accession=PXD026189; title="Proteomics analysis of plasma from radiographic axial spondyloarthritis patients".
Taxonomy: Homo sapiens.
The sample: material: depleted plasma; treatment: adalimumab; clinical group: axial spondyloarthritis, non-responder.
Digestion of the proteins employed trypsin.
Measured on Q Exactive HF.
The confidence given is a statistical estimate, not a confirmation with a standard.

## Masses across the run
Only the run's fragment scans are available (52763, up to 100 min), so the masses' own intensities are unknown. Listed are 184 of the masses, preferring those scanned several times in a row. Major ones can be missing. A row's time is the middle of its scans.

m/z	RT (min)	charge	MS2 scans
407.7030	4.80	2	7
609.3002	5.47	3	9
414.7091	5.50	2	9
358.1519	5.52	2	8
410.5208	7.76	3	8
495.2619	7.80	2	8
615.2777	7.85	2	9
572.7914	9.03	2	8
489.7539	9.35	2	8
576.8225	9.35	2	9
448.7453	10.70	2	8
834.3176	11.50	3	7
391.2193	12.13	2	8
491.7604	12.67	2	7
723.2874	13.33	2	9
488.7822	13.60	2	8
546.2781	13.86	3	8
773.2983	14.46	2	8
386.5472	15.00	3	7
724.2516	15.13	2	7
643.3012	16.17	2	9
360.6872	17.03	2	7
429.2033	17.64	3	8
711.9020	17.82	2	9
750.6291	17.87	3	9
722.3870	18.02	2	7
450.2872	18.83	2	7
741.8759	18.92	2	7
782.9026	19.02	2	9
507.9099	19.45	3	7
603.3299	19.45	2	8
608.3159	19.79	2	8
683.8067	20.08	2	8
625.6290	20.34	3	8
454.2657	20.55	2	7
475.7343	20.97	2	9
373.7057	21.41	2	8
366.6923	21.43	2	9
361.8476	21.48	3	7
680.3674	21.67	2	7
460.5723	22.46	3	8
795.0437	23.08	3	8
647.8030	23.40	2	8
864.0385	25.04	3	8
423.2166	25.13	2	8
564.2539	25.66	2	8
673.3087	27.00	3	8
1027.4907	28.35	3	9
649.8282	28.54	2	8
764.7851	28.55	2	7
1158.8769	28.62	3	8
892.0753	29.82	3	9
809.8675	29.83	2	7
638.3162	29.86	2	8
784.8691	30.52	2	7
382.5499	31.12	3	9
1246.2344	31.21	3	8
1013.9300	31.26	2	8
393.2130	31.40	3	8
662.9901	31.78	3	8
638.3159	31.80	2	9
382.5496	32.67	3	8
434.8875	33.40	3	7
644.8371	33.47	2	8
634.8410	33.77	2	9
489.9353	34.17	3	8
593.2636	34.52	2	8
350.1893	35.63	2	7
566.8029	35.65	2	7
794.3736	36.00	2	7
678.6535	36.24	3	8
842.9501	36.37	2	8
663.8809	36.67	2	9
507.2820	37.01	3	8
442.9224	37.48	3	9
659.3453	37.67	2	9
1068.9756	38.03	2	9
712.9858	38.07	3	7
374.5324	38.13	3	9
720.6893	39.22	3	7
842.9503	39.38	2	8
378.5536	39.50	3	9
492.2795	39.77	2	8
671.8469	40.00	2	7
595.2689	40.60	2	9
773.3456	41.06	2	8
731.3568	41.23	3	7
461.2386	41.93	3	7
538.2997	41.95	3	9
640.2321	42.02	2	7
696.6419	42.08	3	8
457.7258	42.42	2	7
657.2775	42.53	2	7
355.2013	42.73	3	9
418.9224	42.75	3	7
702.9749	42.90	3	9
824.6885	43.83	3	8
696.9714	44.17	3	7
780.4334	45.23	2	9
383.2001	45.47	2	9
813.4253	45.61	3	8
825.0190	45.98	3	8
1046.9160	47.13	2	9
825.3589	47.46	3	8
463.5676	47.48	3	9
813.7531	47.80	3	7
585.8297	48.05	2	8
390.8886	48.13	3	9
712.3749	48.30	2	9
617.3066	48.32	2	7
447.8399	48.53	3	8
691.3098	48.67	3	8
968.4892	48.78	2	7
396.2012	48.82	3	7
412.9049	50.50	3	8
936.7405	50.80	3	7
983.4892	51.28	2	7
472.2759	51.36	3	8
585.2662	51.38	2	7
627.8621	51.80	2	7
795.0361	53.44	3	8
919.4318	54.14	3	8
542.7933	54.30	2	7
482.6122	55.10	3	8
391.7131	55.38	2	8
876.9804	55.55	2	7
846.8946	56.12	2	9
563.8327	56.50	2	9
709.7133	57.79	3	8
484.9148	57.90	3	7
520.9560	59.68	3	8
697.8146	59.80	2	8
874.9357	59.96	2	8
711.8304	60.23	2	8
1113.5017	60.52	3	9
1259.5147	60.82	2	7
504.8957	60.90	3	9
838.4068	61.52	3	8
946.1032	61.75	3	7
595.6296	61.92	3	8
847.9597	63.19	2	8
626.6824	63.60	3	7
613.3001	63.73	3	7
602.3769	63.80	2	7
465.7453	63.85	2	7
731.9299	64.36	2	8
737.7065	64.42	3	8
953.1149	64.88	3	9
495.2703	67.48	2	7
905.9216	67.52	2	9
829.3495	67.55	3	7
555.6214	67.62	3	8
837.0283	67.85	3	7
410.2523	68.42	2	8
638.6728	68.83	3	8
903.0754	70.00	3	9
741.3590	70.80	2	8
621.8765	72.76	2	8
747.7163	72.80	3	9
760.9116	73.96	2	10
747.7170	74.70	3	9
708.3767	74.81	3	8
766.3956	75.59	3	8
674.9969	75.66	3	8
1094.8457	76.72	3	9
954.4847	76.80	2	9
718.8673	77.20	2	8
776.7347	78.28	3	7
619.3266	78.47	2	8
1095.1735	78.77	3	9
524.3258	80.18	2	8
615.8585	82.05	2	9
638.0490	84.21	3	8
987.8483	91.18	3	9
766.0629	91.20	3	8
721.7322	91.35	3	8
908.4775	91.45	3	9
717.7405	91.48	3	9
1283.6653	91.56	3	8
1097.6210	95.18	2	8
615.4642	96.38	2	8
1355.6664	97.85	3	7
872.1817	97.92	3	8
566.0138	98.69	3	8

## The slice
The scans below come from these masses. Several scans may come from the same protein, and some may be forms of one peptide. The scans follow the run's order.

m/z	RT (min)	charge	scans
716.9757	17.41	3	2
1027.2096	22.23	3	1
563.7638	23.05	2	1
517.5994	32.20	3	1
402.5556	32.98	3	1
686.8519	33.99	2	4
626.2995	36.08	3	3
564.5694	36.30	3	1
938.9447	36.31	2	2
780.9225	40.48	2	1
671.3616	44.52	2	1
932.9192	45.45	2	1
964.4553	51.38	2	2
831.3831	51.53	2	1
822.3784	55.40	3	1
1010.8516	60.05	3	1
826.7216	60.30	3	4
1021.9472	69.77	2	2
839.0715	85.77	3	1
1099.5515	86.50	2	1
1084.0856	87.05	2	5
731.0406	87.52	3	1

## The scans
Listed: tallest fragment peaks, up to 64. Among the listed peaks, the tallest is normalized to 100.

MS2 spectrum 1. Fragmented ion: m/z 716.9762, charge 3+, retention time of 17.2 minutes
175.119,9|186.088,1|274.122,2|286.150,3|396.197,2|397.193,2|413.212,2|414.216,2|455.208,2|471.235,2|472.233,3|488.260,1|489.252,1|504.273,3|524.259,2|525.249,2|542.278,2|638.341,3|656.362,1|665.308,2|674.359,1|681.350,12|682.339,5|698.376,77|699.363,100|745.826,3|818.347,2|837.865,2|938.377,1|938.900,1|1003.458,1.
Identified fragments: y1 = 175.119; y13++ = 745.826; y15++ = 837.865; b2 = 274.122; y7 = 818.347; y9 = 1003.458
Peptide matches:
1. LC[+57.0215]NSPSPQM[+15.9949]N[+0.9840]GKPC[+57.0215]EGEAR - 0.70
2. LC[+57.0215]NSPSPQ[+0.9840]M[+15.9949]NGKPC[+57.0215]EGEAR - 0.15
The doubt is over which residue is modified.
Source protein: Thrombospondin-1 (THBS1, P07996)

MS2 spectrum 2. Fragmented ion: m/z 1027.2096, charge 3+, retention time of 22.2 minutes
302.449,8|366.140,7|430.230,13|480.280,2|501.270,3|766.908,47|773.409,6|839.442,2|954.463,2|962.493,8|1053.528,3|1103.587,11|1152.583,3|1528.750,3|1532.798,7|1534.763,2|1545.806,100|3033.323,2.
Identified fragments: no ion series assigned
Peptide matches: unassigned

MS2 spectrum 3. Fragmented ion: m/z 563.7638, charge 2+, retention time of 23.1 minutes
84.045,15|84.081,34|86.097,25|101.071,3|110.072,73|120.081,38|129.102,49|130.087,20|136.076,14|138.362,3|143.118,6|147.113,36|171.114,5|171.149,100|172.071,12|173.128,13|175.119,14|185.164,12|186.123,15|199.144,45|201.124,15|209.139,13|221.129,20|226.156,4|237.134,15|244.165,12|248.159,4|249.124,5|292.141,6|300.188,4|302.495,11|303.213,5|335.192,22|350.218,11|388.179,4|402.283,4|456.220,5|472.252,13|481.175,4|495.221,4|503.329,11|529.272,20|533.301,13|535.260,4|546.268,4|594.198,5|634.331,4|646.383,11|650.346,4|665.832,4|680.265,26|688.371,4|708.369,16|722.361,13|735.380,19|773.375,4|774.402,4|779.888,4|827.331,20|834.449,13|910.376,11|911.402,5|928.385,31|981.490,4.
Identified fragments: a2 = 171.149; Imm-H = 110.072; y1-H2O = 129.102; b2 = 199.144; Imm-F = 120.081; y1 = 147.113; Imm-K-NH3 = 84.081; y8 = 928.385; y6 = 680.265; y3 = 335.192; y5 = 529.272; y1-NH3 = 130.087; y7 = 827.331; internal TF-CO = 221.129; internal VT = 201.124; internal VT-CO = 173.128; y4 = 472.252; y8-H2O = 910.376; internal TF = 249.124; b3 = 300.188
Peptide matches:
1. VVTFC[+47.9847]GHTSK - 0.90
Source protein: Complement C1q subcomponent subunit C (C1QC, P02747)

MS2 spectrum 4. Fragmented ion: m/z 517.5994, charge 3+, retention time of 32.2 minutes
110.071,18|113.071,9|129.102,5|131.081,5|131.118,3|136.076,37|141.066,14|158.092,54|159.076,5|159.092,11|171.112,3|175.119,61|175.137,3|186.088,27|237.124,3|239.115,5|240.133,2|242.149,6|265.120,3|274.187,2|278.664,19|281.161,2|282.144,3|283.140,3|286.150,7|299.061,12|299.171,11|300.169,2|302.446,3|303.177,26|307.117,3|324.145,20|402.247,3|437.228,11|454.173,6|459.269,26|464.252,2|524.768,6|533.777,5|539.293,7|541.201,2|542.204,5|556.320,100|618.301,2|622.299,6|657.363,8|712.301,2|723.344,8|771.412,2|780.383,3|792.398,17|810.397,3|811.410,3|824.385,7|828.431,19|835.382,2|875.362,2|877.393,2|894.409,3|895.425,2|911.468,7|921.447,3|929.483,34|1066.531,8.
Identified fragments: y5 = 556.320; y1 = 175.119; a2 = 158.092; y9 = 929.483; b2 = 186.088; y4 = 459.269; internal WH = 324.145; y5++ = 278.664; y8 = 828.431; Imm-H = 110.071; internal TG-H2O = 141.066; internal LWH = 437.228; Imm-W = 159.092; b3 = 299.171; y6 = 657.363; y10 = 1066.531; y5-NH3 = 539.293; y9-H2O = 911.468; y10-H2O++ = 524.768; b5 = 622.299; y10++ = 533.777; internal TG-CO = 131.081; internal TG = 159.076; internal HT = 239.115; b3-NH3 = 282.144; internal PGQ = 283.140; b8 = 894.409; y8-NH3 = 811.410; b7 = 780.383; y3 = 402.247; internal LW = 300.169; b8-NH3 = 877.393; b3-H2O = 281.161; y7 = 771.412; y2 = 274.187; y11-NH3++ = 618.301
Peptide matches:
1. NALWHTGNTPGQVR - 0.99
Source protein: Thrombospondin-1 (THBS1, P07996) (or a close relative)

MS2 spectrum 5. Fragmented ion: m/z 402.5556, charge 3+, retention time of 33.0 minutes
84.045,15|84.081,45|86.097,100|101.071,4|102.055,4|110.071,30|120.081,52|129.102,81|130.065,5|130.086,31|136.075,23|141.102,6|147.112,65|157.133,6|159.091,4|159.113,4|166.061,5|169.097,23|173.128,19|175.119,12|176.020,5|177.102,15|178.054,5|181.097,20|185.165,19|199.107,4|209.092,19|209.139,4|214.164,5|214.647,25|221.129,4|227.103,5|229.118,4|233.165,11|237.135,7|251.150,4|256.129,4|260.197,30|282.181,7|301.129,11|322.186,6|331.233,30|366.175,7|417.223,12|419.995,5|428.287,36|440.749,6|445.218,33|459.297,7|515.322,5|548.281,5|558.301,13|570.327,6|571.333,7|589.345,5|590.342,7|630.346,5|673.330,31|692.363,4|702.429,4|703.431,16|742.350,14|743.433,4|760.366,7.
Identified fragments: Imm-L/I = 86.097; y1-H2O = 129.102; y1 = 147.112; Imm-K-NH3 = 84.081; y4 = 428.287; b4-H2O = 445.218; y1-NH3 = 130.086; b6-H2O = 673.330; y2 = 260.197; Imm-H = 110.071; y3 = 331.233; y4++ = 214.647; internal PA = 169.097; b2-H2O = 209.092; Imm-E-H2O = 84.045; b5-H2O = 558.301; internal VH = 237.135; internal PAI = 282.181; b7-H2O = 760.366; internal HLD = 366.175; internal PA-CO = 141.102; y8++ = 440.749; b2 = 227.103; y5 = 515.322; y6 = 630.346; a2 = 199.107; y7 = 743.433; a1 = 102.055; internal SPA = 256.129; internal VH-CO = 209.139; internal LD = 229.118; internal HL = 251.150
Peptide matches:
1. EPVHLDSPAIK - 0.99
Source protein: Alpha-1B-glycoprotein (A1BG, P04217)

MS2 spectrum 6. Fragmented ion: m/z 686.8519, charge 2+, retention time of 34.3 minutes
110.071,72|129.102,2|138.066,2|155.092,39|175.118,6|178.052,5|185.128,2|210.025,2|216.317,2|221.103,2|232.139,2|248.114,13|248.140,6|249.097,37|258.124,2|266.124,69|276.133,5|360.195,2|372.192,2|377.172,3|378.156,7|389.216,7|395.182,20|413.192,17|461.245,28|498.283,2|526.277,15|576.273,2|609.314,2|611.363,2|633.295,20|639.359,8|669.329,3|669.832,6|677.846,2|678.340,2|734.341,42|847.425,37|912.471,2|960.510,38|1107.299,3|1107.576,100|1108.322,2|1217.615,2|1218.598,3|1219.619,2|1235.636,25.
Identified fragments: y10 = 1107.576; Imm-H = 110.071; b2 = 266.124; y7 = 734.341; y9 = 960.510; b2-NH3 = 249.097; y8 = 847.425; y4 = 461.245; y11 = 1235.636; y6 = 633.295; b3-H2O = 395.182; b3 = 413.192; b4 = 526.277; b2-H2O = 248.114; b5 = 639.359; internal QFL = 389.216; y1 = 175.118; internal QF-CO = 248.140; internal QF = 276.133; y11-NH3 = 1218.598; y11-H2O++ = 609.314; p-NH3++ = 678.340; a4 = 498.283; y11-H2O = 1217.615; y5 = 576.273; a5 = 611.363; y2 = 232.139; p-H2O++ = 677.846; y3 = 360.195
Peptide matches:
1. HQFLLTGDTQGR - 0.99
Source protein: Alpha-1B-glycoprotein (A1BG, P04217)

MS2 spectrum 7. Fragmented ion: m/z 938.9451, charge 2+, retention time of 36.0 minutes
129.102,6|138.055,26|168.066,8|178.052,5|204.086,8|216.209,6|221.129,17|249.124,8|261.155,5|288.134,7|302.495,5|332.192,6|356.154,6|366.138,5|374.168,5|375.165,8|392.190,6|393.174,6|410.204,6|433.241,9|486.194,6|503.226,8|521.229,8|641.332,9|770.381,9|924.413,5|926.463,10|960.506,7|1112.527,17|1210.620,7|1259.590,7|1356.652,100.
Identified fragments: y13 = 1356.652; a2 = 221.129; y11 = 1112.527; y9 = 926.463; y6 = 641.332; y7 = 770.381; y4 = 433.241; b4-H2O = 375.165; b5 = 521.229; b2 = 249.124; b5-H2O = 503.226; y12 = 1259.590; b3-H2O = 288.134; y1-H2O = 129.102; b4 = 393.174; y3 = 332.192; internal TGSQ = 374.168; y2 = 261.155
Peptide matches:
1. FTGSQPFGQ[+0.9840]GVEHATANK - 0.95
Source protein: Thrombospondin-1 (THBS1, P07996)

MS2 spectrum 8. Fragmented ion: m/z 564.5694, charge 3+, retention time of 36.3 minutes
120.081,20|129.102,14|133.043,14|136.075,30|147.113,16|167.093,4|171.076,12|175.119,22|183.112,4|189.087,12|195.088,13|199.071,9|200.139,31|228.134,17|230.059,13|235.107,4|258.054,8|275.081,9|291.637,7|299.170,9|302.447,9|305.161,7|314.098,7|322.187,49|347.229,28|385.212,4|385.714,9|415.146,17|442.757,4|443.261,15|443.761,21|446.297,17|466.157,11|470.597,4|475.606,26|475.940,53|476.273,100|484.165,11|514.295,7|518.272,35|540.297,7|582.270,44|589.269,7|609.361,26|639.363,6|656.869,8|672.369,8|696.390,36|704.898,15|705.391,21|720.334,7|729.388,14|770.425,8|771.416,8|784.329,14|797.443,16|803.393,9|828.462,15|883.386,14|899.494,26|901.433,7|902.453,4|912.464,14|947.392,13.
Identified fragments: y4 = 582.270; y4-CH4SO = 518.272; Imm-Y = 136.075; y1 = 175.119; y6 = 784.329; a1 = 133.043; y7 = 947.392; b2 = 275.081; b2-NH3 = 258.054; y6-CH4SO = 720.334; y4++ = 291.637
Peptide matches:
1. C[+57.0215]NYLGHYSDPM[+15.9949]YR - 0.90
Source protein: Thrombospondin-1 (THBS1, P07996)
Likely co-fragmented peptide: ESDTSYVSLK (2+), giving y1 = 147.113; y3 = 347.229; y4 = 446.297; y5 = 609.361; y6 = 696.390; y7 = 797.443; y8 = 912.464

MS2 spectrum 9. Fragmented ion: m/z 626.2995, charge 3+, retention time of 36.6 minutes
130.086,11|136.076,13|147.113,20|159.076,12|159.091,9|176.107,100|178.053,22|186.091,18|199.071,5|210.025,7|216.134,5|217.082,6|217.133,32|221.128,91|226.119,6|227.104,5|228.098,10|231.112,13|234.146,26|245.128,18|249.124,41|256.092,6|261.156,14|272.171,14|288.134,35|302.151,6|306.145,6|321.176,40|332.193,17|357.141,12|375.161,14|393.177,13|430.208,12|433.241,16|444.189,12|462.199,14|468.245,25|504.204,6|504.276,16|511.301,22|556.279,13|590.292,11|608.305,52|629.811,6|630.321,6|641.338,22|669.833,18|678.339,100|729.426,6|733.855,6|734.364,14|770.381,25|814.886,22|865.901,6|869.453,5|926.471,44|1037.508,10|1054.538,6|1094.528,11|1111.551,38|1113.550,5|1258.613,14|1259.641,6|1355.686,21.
The same neutral mass as scan 7, at another charge. A modification may sit on another residue here, which would move the fragments between the two sites. The peaks in common include that scan's b2, b4, y2, y3, y4, y6, y7 and y9.
Identified fragments: y13++ = 678.339; a2 = 221.128; y9 = 926.471; b2 = 249.124; y6++ = 321.176; y11 = 1111.551; b3-H2O = 288.134; internal PF-CO = 217.133; y7 = 770.381; y6 = 641.338; y16++ = 814.886; y13 = 1355.686; y1 = 147.113; internal PF = 245.128; y13-NH3++ = 669.833; y3 = 332.193; y5 = 504.276; y4 = 433.241; b4-H2O = 375.161; y2 = 261.156; y12 = 1258.613; y11++ = 556.279; b4 = 393.177; b2-H2O = 231.112; internal TG = 159.076; internal PFGQ = 430.208; y1-NH3 = 130.086; y11-NH3 = 1094.528; y10-NH3 = 1037.508; y12++ = 629.811; b17++ = 865.901; b3 = 306.145; y10 = 1054.538; internal SQ[+0.9840] = 217.082; internal PFG = 302.151; y14-H2O++ = 733.855; b5-H2O = 504.204; y8 = 869.453; internal Q[+0.9840]P = 227.104; internal SQ[+0.9840]-H2O = 199.071
Peptide matches:
1. FTGSQ[+0.9840]PFGQGVEHATANK - 0.98
Source protein: Thrombospondin-1 (THBS1, P07996)

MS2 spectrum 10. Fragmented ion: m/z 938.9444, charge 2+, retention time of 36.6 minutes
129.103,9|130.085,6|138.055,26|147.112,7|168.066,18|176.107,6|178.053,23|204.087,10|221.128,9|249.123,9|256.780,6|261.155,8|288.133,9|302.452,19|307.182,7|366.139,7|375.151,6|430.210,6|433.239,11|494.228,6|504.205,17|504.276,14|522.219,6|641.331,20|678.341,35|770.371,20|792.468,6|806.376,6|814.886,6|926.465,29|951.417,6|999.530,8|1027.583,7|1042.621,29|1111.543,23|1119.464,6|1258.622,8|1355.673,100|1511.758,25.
Same precursor as scan 7. A modification may sit on another residue here, which would move the fragments between the two sites. The peaks in common include scan 7's b2, y2, y4, y6, y7 and y9.
Identified fragments: y13 = 1355.673; y13++ = 678.341; y9 = 926.465; y11 = 1111.543; y6 = 641.331; y7 = 770.371; b5-H2O = 504.205; y5 = 504.276; y4 = 433.239; a2 = 221.128; y1-H2O = 129.103; b3-H2O = 288.133; b2 = 249.123; y12 = 1258.622; y2 = 261.155; y1 = 147.112; b5 = 522.219; internal PFGQ = 430.210; y16++ = 814.886; internal TGSQ[+0.9840] = 375.151; y16-NH3++ = 806.376; b9 = 951.417; y1-NH3 = 130.085
Peptide matches:
1. FTGSQ[+0.9840]PFGQGVEHATANK - 0.95
Source protein: Thrombospondin-1 (THBS1, P07996)

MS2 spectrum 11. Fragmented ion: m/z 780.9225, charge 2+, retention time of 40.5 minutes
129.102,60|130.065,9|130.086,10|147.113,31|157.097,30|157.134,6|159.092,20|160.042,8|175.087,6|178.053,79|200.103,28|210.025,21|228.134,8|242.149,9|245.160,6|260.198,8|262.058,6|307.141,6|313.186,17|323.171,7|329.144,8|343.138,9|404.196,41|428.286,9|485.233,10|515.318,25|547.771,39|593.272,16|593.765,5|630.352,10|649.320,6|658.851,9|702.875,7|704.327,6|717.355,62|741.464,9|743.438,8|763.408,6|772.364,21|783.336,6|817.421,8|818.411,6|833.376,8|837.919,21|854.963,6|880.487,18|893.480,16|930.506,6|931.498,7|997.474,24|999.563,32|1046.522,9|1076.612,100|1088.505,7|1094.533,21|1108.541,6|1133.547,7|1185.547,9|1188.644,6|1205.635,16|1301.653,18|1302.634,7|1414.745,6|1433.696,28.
Relative to scan 5, the neutral mass is about 355.19 Da heavier. The peaks in common include that scan's y1, y2, y4, y5, y6 and y7.
Identified fragments: y10 = 1076.612; a2 = 129.102; y1 = 147.113; b2 = 157.097; y5 = 515.318; y8 = 880.487; b13 = 1301.653; y11 = 1205.635; y1-NH3 = 130.086; y6 = 630.352; b5 = 485.233; y12-NH3++ = 658.851; y4 = 428.286; b10 = 1046.522; b3 = 228.134; y7 = 743.438; y2 = 260.198; internal AQE = 329.144; b11 = 1133.547; b9 = 931.498; y13++ = 702.875; y11-NH3 = 1188.644; b14 = 1414.745; b8 = 818.411
Peptide matches:
1. GVAQEPVHLDSPAIK - 0.99
Source protein: Alpha-1B-glycoprotein (A1BG, P04217)

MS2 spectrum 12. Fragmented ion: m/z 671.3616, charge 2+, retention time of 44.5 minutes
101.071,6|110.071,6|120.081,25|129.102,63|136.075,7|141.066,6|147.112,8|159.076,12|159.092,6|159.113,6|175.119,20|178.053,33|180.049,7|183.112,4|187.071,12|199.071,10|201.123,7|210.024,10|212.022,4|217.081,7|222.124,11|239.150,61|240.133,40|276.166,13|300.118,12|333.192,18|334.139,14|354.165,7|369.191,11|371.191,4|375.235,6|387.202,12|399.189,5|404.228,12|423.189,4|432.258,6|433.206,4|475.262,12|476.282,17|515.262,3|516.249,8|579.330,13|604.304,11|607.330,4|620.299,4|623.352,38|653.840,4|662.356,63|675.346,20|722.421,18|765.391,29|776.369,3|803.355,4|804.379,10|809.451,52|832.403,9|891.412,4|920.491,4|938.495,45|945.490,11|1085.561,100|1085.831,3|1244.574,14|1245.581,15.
Identified fragments: y9 = 1085.561; p-H2O++ = 662.356; b2-H2O = 239.150; y7 = 809.451; y8 = 938.495; b2-NH3 = 240.133; y5 = 623.352; Imm-F = 120.081; y1 = 175.119; y6 = 722.421; y4 = 476.282; y2 = 276.166; b3 = 404.228; b3-NH3 = 387.202; internal Q[+0.9840]S-H2O = 199.071; b4-NH3 = 516.249; internal TV = 201.123; internal Q[+0.9840]S = 217.081; a1 = 101.071; y3 = 375.235; y10++ = 607.330; y8-H2O = 920.491; internal TV-H2O = 183.112; b5 = 620.299; b4-H2O = 515.262
Peptide matches:
1. QKFQ[+0.9840]SVFTVTR - 0.99
Source protein: Complement C1q subcomponent subunit C (C1QC, P02747)

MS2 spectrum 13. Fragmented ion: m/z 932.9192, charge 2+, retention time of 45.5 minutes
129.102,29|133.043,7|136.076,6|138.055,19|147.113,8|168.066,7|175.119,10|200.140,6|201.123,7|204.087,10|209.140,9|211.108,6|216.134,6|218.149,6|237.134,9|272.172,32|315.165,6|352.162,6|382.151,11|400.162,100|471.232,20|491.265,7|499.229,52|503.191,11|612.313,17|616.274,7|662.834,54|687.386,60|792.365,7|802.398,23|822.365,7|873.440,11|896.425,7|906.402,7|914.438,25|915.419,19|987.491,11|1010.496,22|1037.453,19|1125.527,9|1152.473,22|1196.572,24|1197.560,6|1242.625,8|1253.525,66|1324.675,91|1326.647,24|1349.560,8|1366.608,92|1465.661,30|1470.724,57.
Identified fragments: b3 = 400.162; y11 = 1366.608; y10 = 1253.525; b4 = 499.229; y2 = 272.172; y12 = 1465.661; y9 = 1152.473; a4 = 471.232; y8 = 1037.453; b5 = 612.313; b3-H2O = 382.151; y1 = 175.119; internal HV = 237.134; internal HV-CO = 209.140; y6 = 792.365; y7 = 906.402; internal DHV = 352.162; Imm-Y = 136.076
Peptide matches:
1. FDHVITN[+0.9840]MNNNYEPR - 0.98
Source protein: Complement C1q subcomponent subunit B (C1QB, P02746)

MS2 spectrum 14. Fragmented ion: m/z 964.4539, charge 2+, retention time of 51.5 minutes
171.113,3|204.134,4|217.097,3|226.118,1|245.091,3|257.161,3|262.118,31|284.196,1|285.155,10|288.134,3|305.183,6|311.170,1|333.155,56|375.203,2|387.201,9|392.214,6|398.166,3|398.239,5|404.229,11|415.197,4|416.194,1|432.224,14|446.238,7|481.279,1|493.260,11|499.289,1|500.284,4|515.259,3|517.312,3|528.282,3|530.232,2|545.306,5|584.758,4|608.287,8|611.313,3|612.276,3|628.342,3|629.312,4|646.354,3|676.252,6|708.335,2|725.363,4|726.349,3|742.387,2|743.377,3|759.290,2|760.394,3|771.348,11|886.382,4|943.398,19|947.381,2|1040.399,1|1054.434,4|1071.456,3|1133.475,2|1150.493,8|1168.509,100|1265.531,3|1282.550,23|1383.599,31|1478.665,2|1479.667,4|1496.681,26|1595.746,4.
Identified fragments: y11 = 1168.509; b3 = 333.155; b2 = 262.118; y13 = 1383.599; y14 = 1496.681; y12 = 1282.550; y9 = 943.398; b4 = 432.224; a4 = 404.229; y7 = 771.348; y5 = 493.260; internal NAV = 285.155; y11-H2O = 1150.493; y6 = 608.287; y4 = 392.214; y3 = 305.183; internal PQGDYD = 676.252; internal NAVL = 398.239; b5 = 545.306; y2 = 204.134; y8 = 886.382; y10-NH3 = 1054.434; y14-NH3 = 1479.667; b4-NH3 = 415.197; y11++ = 584.758; y15 = 1595.746; internal PQGD = 398.166; b6-H2O = 628.342; y12-NH3 = 1265.531; a5 = 517.312; b7-NH3 = 743.377; y10 = 1071.456; b6 = 646.354; b5-NH3 = 528.282; b2-NH3 = 245.091; b7 = 760.394; internal AV = 171.113; y14-H2O = 1478.665; b7-H2O = 742.387; internal PQ = 226.118; internal AVL = 284.196
Peptide matches:
1. FNAVLTNPQGDYDTSTGK - 0.99
Source protein: Complement C1q subcomponent subunit C (C1QC, P02747)

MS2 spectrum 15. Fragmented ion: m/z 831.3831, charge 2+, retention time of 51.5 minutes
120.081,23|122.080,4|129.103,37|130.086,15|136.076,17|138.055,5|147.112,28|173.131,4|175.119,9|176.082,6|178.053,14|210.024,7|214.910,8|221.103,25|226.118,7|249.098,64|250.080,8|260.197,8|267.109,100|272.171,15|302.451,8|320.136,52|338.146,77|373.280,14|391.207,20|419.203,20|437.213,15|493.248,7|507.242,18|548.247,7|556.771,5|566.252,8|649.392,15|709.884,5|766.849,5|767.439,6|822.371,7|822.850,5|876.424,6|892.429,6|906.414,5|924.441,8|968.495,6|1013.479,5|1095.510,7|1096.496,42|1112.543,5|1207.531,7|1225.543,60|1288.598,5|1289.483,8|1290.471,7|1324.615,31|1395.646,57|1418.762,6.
Identified fragments: b2 = 267.109; b3 = 338.146; b2-H2O = 249.098; y10 = 1225.543; y12 = 1395.646; b3-H2O = 320.136; y9 = 1096.496; y1-H2O = 129.103; y11 = 1324.615; y1 = 147.112; Imm-F = 120.081; b4-H2O = 419.203; b4 = 437.213; y1-NH3 = 130.086; y5 = 649.392; y3 = 373.280; b5 = 566.252; y2 = 260.197; y7 = 924.441; b11 = 1289.483; b5-H2O = 548.247; y10-H2O = 1207.531; p-H2O++ = 822.371; y13++ = 766.849
Peptide matches:
1. EHAVEGDC[+57.0215]DFQ[+0.9840]LLK - 0.98
Source protein: Alpha-2-HS-glycoprotein (AHSG, P02765)

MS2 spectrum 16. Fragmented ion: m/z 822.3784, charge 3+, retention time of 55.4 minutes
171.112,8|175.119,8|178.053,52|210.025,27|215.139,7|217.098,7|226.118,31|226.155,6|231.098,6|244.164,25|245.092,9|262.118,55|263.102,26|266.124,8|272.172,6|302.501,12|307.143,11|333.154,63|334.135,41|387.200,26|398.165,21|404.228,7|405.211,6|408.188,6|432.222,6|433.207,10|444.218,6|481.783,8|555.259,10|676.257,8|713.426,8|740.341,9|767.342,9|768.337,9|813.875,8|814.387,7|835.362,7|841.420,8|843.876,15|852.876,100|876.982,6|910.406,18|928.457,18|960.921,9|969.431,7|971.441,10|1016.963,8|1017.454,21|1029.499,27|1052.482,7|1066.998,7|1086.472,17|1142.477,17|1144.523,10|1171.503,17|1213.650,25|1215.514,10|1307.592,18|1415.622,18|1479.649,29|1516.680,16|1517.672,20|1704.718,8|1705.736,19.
Against scan 14, this peptide measures about 537.22 Da heavier. Recurring here: that scan's b2, b3 and b4.
Identified fragments: y15++ = 852.876; b3 = 333.154; b2 = 262.118; internal PQ = 226.118; y13 = 1479.649; y9 = 1029.499; internal N[+0.9840]PQG = 398.165; y18++ = 1017.454; y11 = 1307.592; y8 = 928.457; y15-H2O++ = 843.876; y2 = 307.143; y10 = 1144.523; y4 = 555.259; y17++ = 960.921; b2-NH3 = 245.092; y7 = 841.420; internal PQGDYD = 676.257; internal AV = 171.112; internal LT = 215.139; a4 = 404.228; y19++ = 1066.998; y3 = 408.188; b4 = 432.222
Peptide matches:
1. FNAVLTN[+0.9840]PQGDYDTSTGKFTC[+57.0215]K - 0.90
2. FNAVLTNPQ[+0.9840]GDYDTSTGKFTC[+57.0215]K - 0.05
The doubt is over which residue is modified.
Source protein: Complement C1q subcomponent subunit C (C1QC, P02747)

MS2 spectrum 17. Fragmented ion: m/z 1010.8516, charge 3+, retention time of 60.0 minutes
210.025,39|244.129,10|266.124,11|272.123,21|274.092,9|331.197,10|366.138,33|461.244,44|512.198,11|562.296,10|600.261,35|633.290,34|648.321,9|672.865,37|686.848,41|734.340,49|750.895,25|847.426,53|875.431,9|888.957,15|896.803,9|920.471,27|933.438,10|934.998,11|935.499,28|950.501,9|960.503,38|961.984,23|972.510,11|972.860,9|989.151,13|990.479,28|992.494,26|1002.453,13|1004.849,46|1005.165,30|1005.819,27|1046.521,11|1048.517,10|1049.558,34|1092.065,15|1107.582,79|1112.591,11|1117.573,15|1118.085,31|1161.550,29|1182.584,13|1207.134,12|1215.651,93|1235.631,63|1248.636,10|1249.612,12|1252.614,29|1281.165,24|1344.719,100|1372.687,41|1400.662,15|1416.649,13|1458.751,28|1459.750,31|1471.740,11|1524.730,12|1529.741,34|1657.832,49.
Identified fragments: y22++ = 1215.651; y10 = 1107.582; y11 = 1235.631; y8 = 847.426; b16 = 1657.832; y7 = 734.340; p-NH3+++ = 1004.849; y4 = 461.244; y12++ = 686.848; y12 = 1372.687; y9 = 960.503; b6 = 600.261; y6 = 633.290; b15 = 1529.741; b11 = 1161.550; y17++ 13C = 935.499; y13++ = 750.895; b18++ = 961.984; b3 = 272.123; y20++ = 1117.573; b17-H2O++ = 888.957; b20++ = 1092.065; b14 = 1416.649; y22-NH3++ = 1207.134; y17++ = 934.998; b10 = 1046.521; internal HQ = 266.124; a3 = 244.129; internal PVHLD = 562.296; b9 = 933.438
Peptide matches:
1. N[+0.9840]GVAQEPVHLDSPAIKHQFLLTGDTQGR picked at isotope +1 - 0.90
Source protein: Alpha-1B-glycoprotein (A1BG, P04217)

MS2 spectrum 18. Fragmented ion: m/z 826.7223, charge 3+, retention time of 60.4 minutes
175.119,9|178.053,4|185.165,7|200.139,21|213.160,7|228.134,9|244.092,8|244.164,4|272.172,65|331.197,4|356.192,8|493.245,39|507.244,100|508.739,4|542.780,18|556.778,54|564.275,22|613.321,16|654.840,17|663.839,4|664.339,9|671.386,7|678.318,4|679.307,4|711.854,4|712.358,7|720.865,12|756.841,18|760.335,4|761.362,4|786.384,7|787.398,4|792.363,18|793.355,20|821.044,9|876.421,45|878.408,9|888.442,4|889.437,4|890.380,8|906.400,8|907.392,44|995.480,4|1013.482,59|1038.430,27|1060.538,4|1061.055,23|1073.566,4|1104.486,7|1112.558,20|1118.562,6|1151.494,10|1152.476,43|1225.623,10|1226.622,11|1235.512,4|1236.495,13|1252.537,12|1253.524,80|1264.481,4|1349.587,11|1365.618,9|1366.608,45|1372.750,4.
Identified fragments: b8++ = 507.244; y10 = 1253.524; y2 = 272.172; b8 = 1013.482; b9++ = 556.778; b7 = 876.421; y11 = 1366.608; y7 = 907.392; y9 = 1152.476; y8 = 1038.430; y4 = 564.275; y6 = 793.355; b9 = 1112.558; b11-H2O++ = 654.840; b10++ = 613.321; y10-NH3 = 1236.495; b12++ = 720.865; b10 13C = 1226.622; y11-NH3 = 1349.587; b10 = 1225.623; p-NH3+++ = 821.044; y1 = 175.119; b2 = 244.092; internal VI = 213.160; b13++ = 786.384; internal VI-CO = 185.165; b12-NH3++ = 712.358; y5 = 679.307; y10-H2O = 1235.512; b11++ = 663.839; b12-H2O++ = 711.854; b8-H2O = 995.480
Peptide matches:
1. DQTIRFDHVITNMNNN[+0.9840]YEPR - 0.45
2. DQTIRFDHVITNMN[+0.9840]NNYEPR - 0.35
3. DQTIRFDHVITNMNN[+0.9840]NYEPR - 0.15
The doubt is over which residue is modified.
Source protein: Complement C1q subcomponent subunit B (C1QB, P02746)

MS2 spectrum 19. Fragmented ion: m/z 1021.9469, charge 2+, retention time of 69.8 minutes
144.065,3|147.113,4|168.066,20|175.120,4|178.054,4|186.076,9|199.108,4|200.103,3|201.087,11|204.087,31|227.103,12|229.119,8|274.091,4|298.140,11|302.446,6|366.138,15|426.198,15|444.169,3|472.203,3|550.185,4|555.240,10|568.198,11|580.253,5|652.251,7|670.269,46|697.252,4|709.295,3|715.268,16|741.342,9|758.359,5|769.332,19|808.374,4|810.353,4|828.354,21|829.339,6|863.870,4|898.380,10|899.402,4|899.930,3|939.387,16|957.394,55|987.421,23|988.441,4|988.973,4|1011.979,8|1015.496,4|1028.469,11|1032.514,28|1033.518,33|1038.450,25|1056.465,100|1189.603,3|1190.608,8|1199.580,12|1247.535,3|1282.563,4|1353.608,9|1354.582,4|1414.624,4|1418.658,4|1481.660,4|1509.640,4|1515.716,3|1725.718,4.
Identified fragments: b9 = 1056.465; b8 = 957.394; internal PEAQED = 670.269; b9-H2O = 1038.450; y9 = 987.421; b7 = 828.354; b8-H2O = 939.387; b6 = 715.268; internal PEAQ = 426.198; internal PE = 227.103; a9 = 1028.469; y2-H2O = 201.087; internal PEA = 298.140; b5 = 568.198; internal PEAQE = 555.240; b13++ = 741.342; b12 = 1353.608; internal EV = 229.119; b11 = 1282.563; b7-H2O = 810.353; b15 = 1725.718; b5-H2O = 550.185; b13 = 1481.660; internal PE-CO = 199.108; b6-H2O = 697.252; internal QEDV = 472.203; internal AQ = 200.103
Peptide matches:
1. EGDHEFLEVPEAQEDVEA - 0.99
Source protein: Alpha-1B-glycoprotein (A1BG, P04217)

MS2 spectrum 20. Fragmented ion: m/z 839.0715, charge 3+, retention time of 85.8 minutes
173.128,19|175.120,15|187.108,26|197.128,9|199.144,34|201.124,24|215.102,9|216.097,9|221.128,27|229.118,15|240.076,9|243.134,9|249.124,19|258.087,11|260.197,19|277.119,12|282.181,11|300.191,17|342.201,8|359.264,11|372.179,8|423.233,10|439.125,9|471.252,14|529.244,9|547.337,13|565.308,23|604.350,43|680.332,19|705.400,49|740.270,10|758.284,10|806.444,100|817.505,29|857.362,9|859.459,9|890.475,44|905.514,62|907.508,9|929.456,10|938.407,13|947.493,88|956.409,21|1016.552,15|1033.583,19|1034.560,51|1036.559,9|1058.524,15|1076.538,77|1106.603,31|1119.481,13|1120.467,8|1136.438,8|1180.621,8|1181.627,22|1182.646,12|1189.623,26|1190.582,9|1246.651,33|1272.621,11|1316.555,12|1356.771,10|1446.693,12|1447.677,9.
Identified fragments: y8 = 806.444; y9 = 905.514; y10 = 1034.560; y7 = 705.400; y6 = 604.350; b2 = 199.144; y11 = 1181.627; b8 = 956.409; y2 = 260.197; b3 = 300.191; y10-H2O = 1016.552; b8-H2O = 938.407; b9 = 1119.481; y5 = 547.337; b11-H2O = 1316.555; b3-H2O = 282.181; y3 = 359.264; internal TGG = 216.097; internal C[+57.0215]DY = 439.125
Peptide matches:
1. VVTFC[+57.0215]DYAYNTFQ[+0.9840]VTTGGMVLK - 0.50
2. VVTFC[+57.0215]DYAYNTFQVTTGGMVLK picked at isotope +1 - 0.45
Either deamidation, or the instrument picked a heavier isotope.
Source protein: Complement C1q subcomponent subunit B (C1QB, P02746)

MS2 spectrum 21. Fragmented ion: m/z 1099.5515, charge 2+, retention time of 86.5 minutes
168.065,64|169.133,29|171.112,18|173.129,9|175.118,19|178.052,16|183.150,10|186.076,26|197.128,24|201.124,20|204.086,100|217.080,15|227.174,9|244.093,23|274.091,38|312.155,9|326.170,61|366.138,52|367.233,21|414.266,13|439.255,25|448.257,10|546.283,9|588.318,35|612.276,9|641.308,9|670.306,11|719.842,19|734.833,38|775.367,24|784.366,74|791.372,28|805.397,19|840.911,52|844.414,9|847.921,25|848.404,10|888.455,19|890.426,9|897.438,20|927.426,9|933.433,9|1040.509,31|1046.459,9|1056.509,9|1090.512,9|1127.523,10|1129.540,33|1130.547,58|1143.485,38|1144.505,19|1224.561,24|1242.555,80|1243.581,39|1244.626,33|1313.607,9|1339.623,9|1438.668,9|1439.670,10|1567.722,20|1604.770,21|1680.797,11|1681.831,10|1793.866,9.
Identified fragments: b11 = 1242.555; b14++ = 784.366; internal PVE = 326.170; b15++ = 840.911; b9 = 1040.509; a2 = 169.133; internal PVEL = 439.255; b11-H2O = 1224.561; b2 = 197.128; b14-H2O++ = 775.367; b14 = 1567.722; b16++ = 897.438; b13++ = 719.842; b16-H2O++ = 888.455; y2-H2O = 217.080; b15 = 1680.797; b12++ = 670.306; b13 13C = 1439.670; b10 = 1127.523; b8 = 927.426; b16 = 1793.866; b12 = 1339.623; internal PHTFE = 612.276; b13 = 1438.668; internal DPV = 312.155
Peptide matches:
1. VPHTFESELSDPVELLVAES - 0.99
Source protein: Alpha-1B-glycoprotein (A1BG, P04217)

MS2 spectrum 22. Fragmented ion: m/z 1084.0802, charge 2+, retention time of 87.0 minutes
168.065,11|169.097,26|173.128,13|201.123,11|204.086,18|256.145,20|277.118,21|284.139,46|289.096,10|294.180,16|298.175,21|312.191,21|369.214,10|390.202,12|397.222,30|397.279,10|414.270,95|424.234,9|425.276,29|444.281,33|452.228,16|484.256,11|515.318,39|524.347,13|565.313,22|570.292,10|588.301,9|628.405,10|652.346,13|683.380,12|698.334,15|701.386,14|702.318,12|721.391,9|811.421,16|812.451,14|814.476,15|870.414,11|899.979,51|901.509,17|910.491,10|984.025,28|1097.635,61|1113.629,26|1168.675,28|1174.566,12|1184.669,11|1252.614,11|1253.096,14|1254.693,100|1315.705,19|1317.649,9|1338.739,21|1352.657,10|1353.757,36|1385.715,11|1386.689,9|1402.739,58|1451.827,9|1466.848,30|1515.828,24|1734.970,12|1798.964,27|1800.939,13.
Identified fragments: y4 = 414.270; y10 = 1097.635; y13 = 1402.739; y16++ = 899.979; internal PW = 284.139; y5 = 515.318; internal PWL = 397.222; y18++ = 984.025; y11 = 1168.675; y16 = 1798.964; internal PA = 169.097; y14 = 1515.828; internal PAPWL = 565.313; y13-CH4SO = 1338.739; b3 = 298.175; internal ITP = 312.191; internal PW-CO = 256.145; y12 = 1315.705; y8 = 901.509; internal ITP-H2O = 294.180; internal PAPW = 452.228; y7 = 814.476; a2 = 173.128; b6 = 652.346; b2 = 201.123; y13-NH3 = 1385.715; internal PWLS = 484.256; b4 = 369.214; y6 = 628.405; y14-CH4SO = 1451.827
Peptide matches:
1. SLPAPWLSM[+15.9949]APVSWITPGLK - 0.99
Source protein: Alpha-1B-glycoprotein (A1BG, P04217)

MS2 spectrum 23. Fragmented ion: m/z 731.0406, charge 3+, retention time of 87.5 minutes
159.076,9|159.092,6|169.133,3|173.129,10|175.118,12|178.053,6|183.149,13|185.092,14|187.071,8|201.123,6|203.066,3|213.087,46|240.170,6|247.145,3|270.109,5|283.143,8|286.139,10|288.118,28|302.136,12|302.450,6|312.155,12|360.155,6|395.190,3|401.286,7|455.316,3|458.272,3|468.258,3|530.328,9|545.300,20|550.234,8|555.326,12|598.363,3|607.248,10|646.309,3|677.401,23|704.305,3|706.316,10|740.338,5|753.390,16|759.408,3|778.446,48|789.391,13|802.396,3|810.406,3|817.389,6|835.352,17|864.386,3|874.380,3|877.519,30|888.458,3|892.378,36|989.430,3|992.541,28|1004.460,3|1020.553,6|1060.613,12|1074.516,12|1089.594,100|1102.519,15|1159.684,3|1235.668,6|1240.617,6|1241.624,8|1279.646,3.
Identified fragments: y9 = 1089.594; y6 = 778.446; internal PD = 213.087; b8 = 892.378; y7 = 877.519; y8 = 992.541; y5 = 677.401; y9++ = 545.300; b7 = 835.352; b10 = 1102.519; internal PD-CO = 185.092; b5 = 555.326; a10 = 1074.516; y1 = 175.118; internal PDV = 312.155; b3 = 286.139; internal VT-CO = 173.129; b6 = 706.316; y4 = 530.328; a2 = 159.076; b2 = 187.071; y3 = 401.286; internal VT = 201.123; b9 = 989.430; a8 = 864.386; b8-H2O = 874.380
Peptide matches:
1. DAVLRC[+47.9847]EGPIPDVTFELLR - 0.90
Source protein: Alpha-1B-glycoprotein (A1BG, P04217)

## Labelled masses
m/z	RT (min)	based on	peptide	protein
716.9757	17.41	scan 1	LC[+57.0215]NSPSPQM[+15.9949]N[+0.9840]GKPC[+57.0215]EGEAR (site uncertain)	THBS1
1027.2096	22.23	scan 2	unassigned	-
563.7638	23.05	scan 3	VVTFC[+47.9847]GHTSK	C1QC
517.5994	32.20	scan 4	NALWHTGNTPGQVR	THBS1 (or a close relative)
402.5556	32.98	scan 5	EPVHLDSPAIK	A1BG
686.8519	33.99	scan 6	HQFLLTGDTQGR	A1BG
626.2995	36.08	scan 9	FTGSQ[+0.9840]PFGQGVEHATANK	THBS1
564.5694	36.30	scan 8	C[+57.0215]NYLGHYSDPM[+15.9949]YR	THBS1
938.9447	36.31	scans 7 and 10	FTGSQ[+0.9840]PFGQGVEHATANK	THBS1
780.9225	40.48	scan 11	GVAQEPVHLDSPAIK	A1BG
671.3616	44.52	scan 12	QKFQ[+0.9840]SVFTVTR	C1QC
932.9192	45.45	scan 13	FDHVITN[+0.9840]MNNNYEPR	C1QB
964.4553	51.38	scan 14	FNAVLTNPQGDYDTSTGK	C1QC
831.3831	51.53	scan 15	EHAVEGDC[+57.0215]DFQ[+0.9840]LLK	AHSG
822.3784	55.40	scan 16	FNAVLTN[+0.9840]PQGDYDTSTGKFTC[+57.0215]K (site uncertain)	C1QC
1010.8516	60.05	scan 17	N[+0.9840]GVAQEPVHLDSPAIKHQFLLTGDTQGR picked at isotope +1	A1BG
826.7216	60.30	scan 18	DQTIRFDHVITNMNNN[+0.9840]YEPR (site uncertain)	C1QB
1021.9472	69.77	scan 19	EGDHEFLEVPEAQEDVEA	A1BG
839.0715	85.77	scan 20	VVTFC[+57.0215]DYAYNTFQ[+0.9840]VTTGGMVLK (uncertain)	C1QB
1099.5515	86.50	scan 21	VPHTFESELSDPVELLVAES	A1BG
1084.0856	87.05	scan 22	SLPAPWLSM[+15.9949]APVSWITPGLK	A1BG
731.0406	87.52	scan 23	DAVLRC[+47.9847]EGPIPDVTFELLR	A1BG

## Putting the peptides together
- Scans 1, 4, 7, 8, 9 and 10: 4 peptides of Thrombospondin-1 (THBS1, P07996). These scans cover residues 461-479, 624-641, 663-675 and 1078-1091 of its 1170 residues. 1 of the peptides could also come from a close relative.
- Scans 3, 12, 14 and 16: 4 peptides of Complement C1q subcomponent subunit C (C1QC, P02747). These scans cover residues 116-126, 140-161 and 189-198 of its 245 residues.
- Scans 5, 6, 11, 17, 19, 21, 22 and 23: 8 peptides of Alpha-1B-glycoprotein (A1BG, P04217). These scans cover residues 63-90, 115-134, 153-170, 418-436 and 476-495 of its 495 residues.
- Scans 13, 18 and 20: 3 peptides of Complement C1q subcomponent subunit B (C1QB, P02746). These scans cover residues 137-156 and 194-215 of its 253 residues.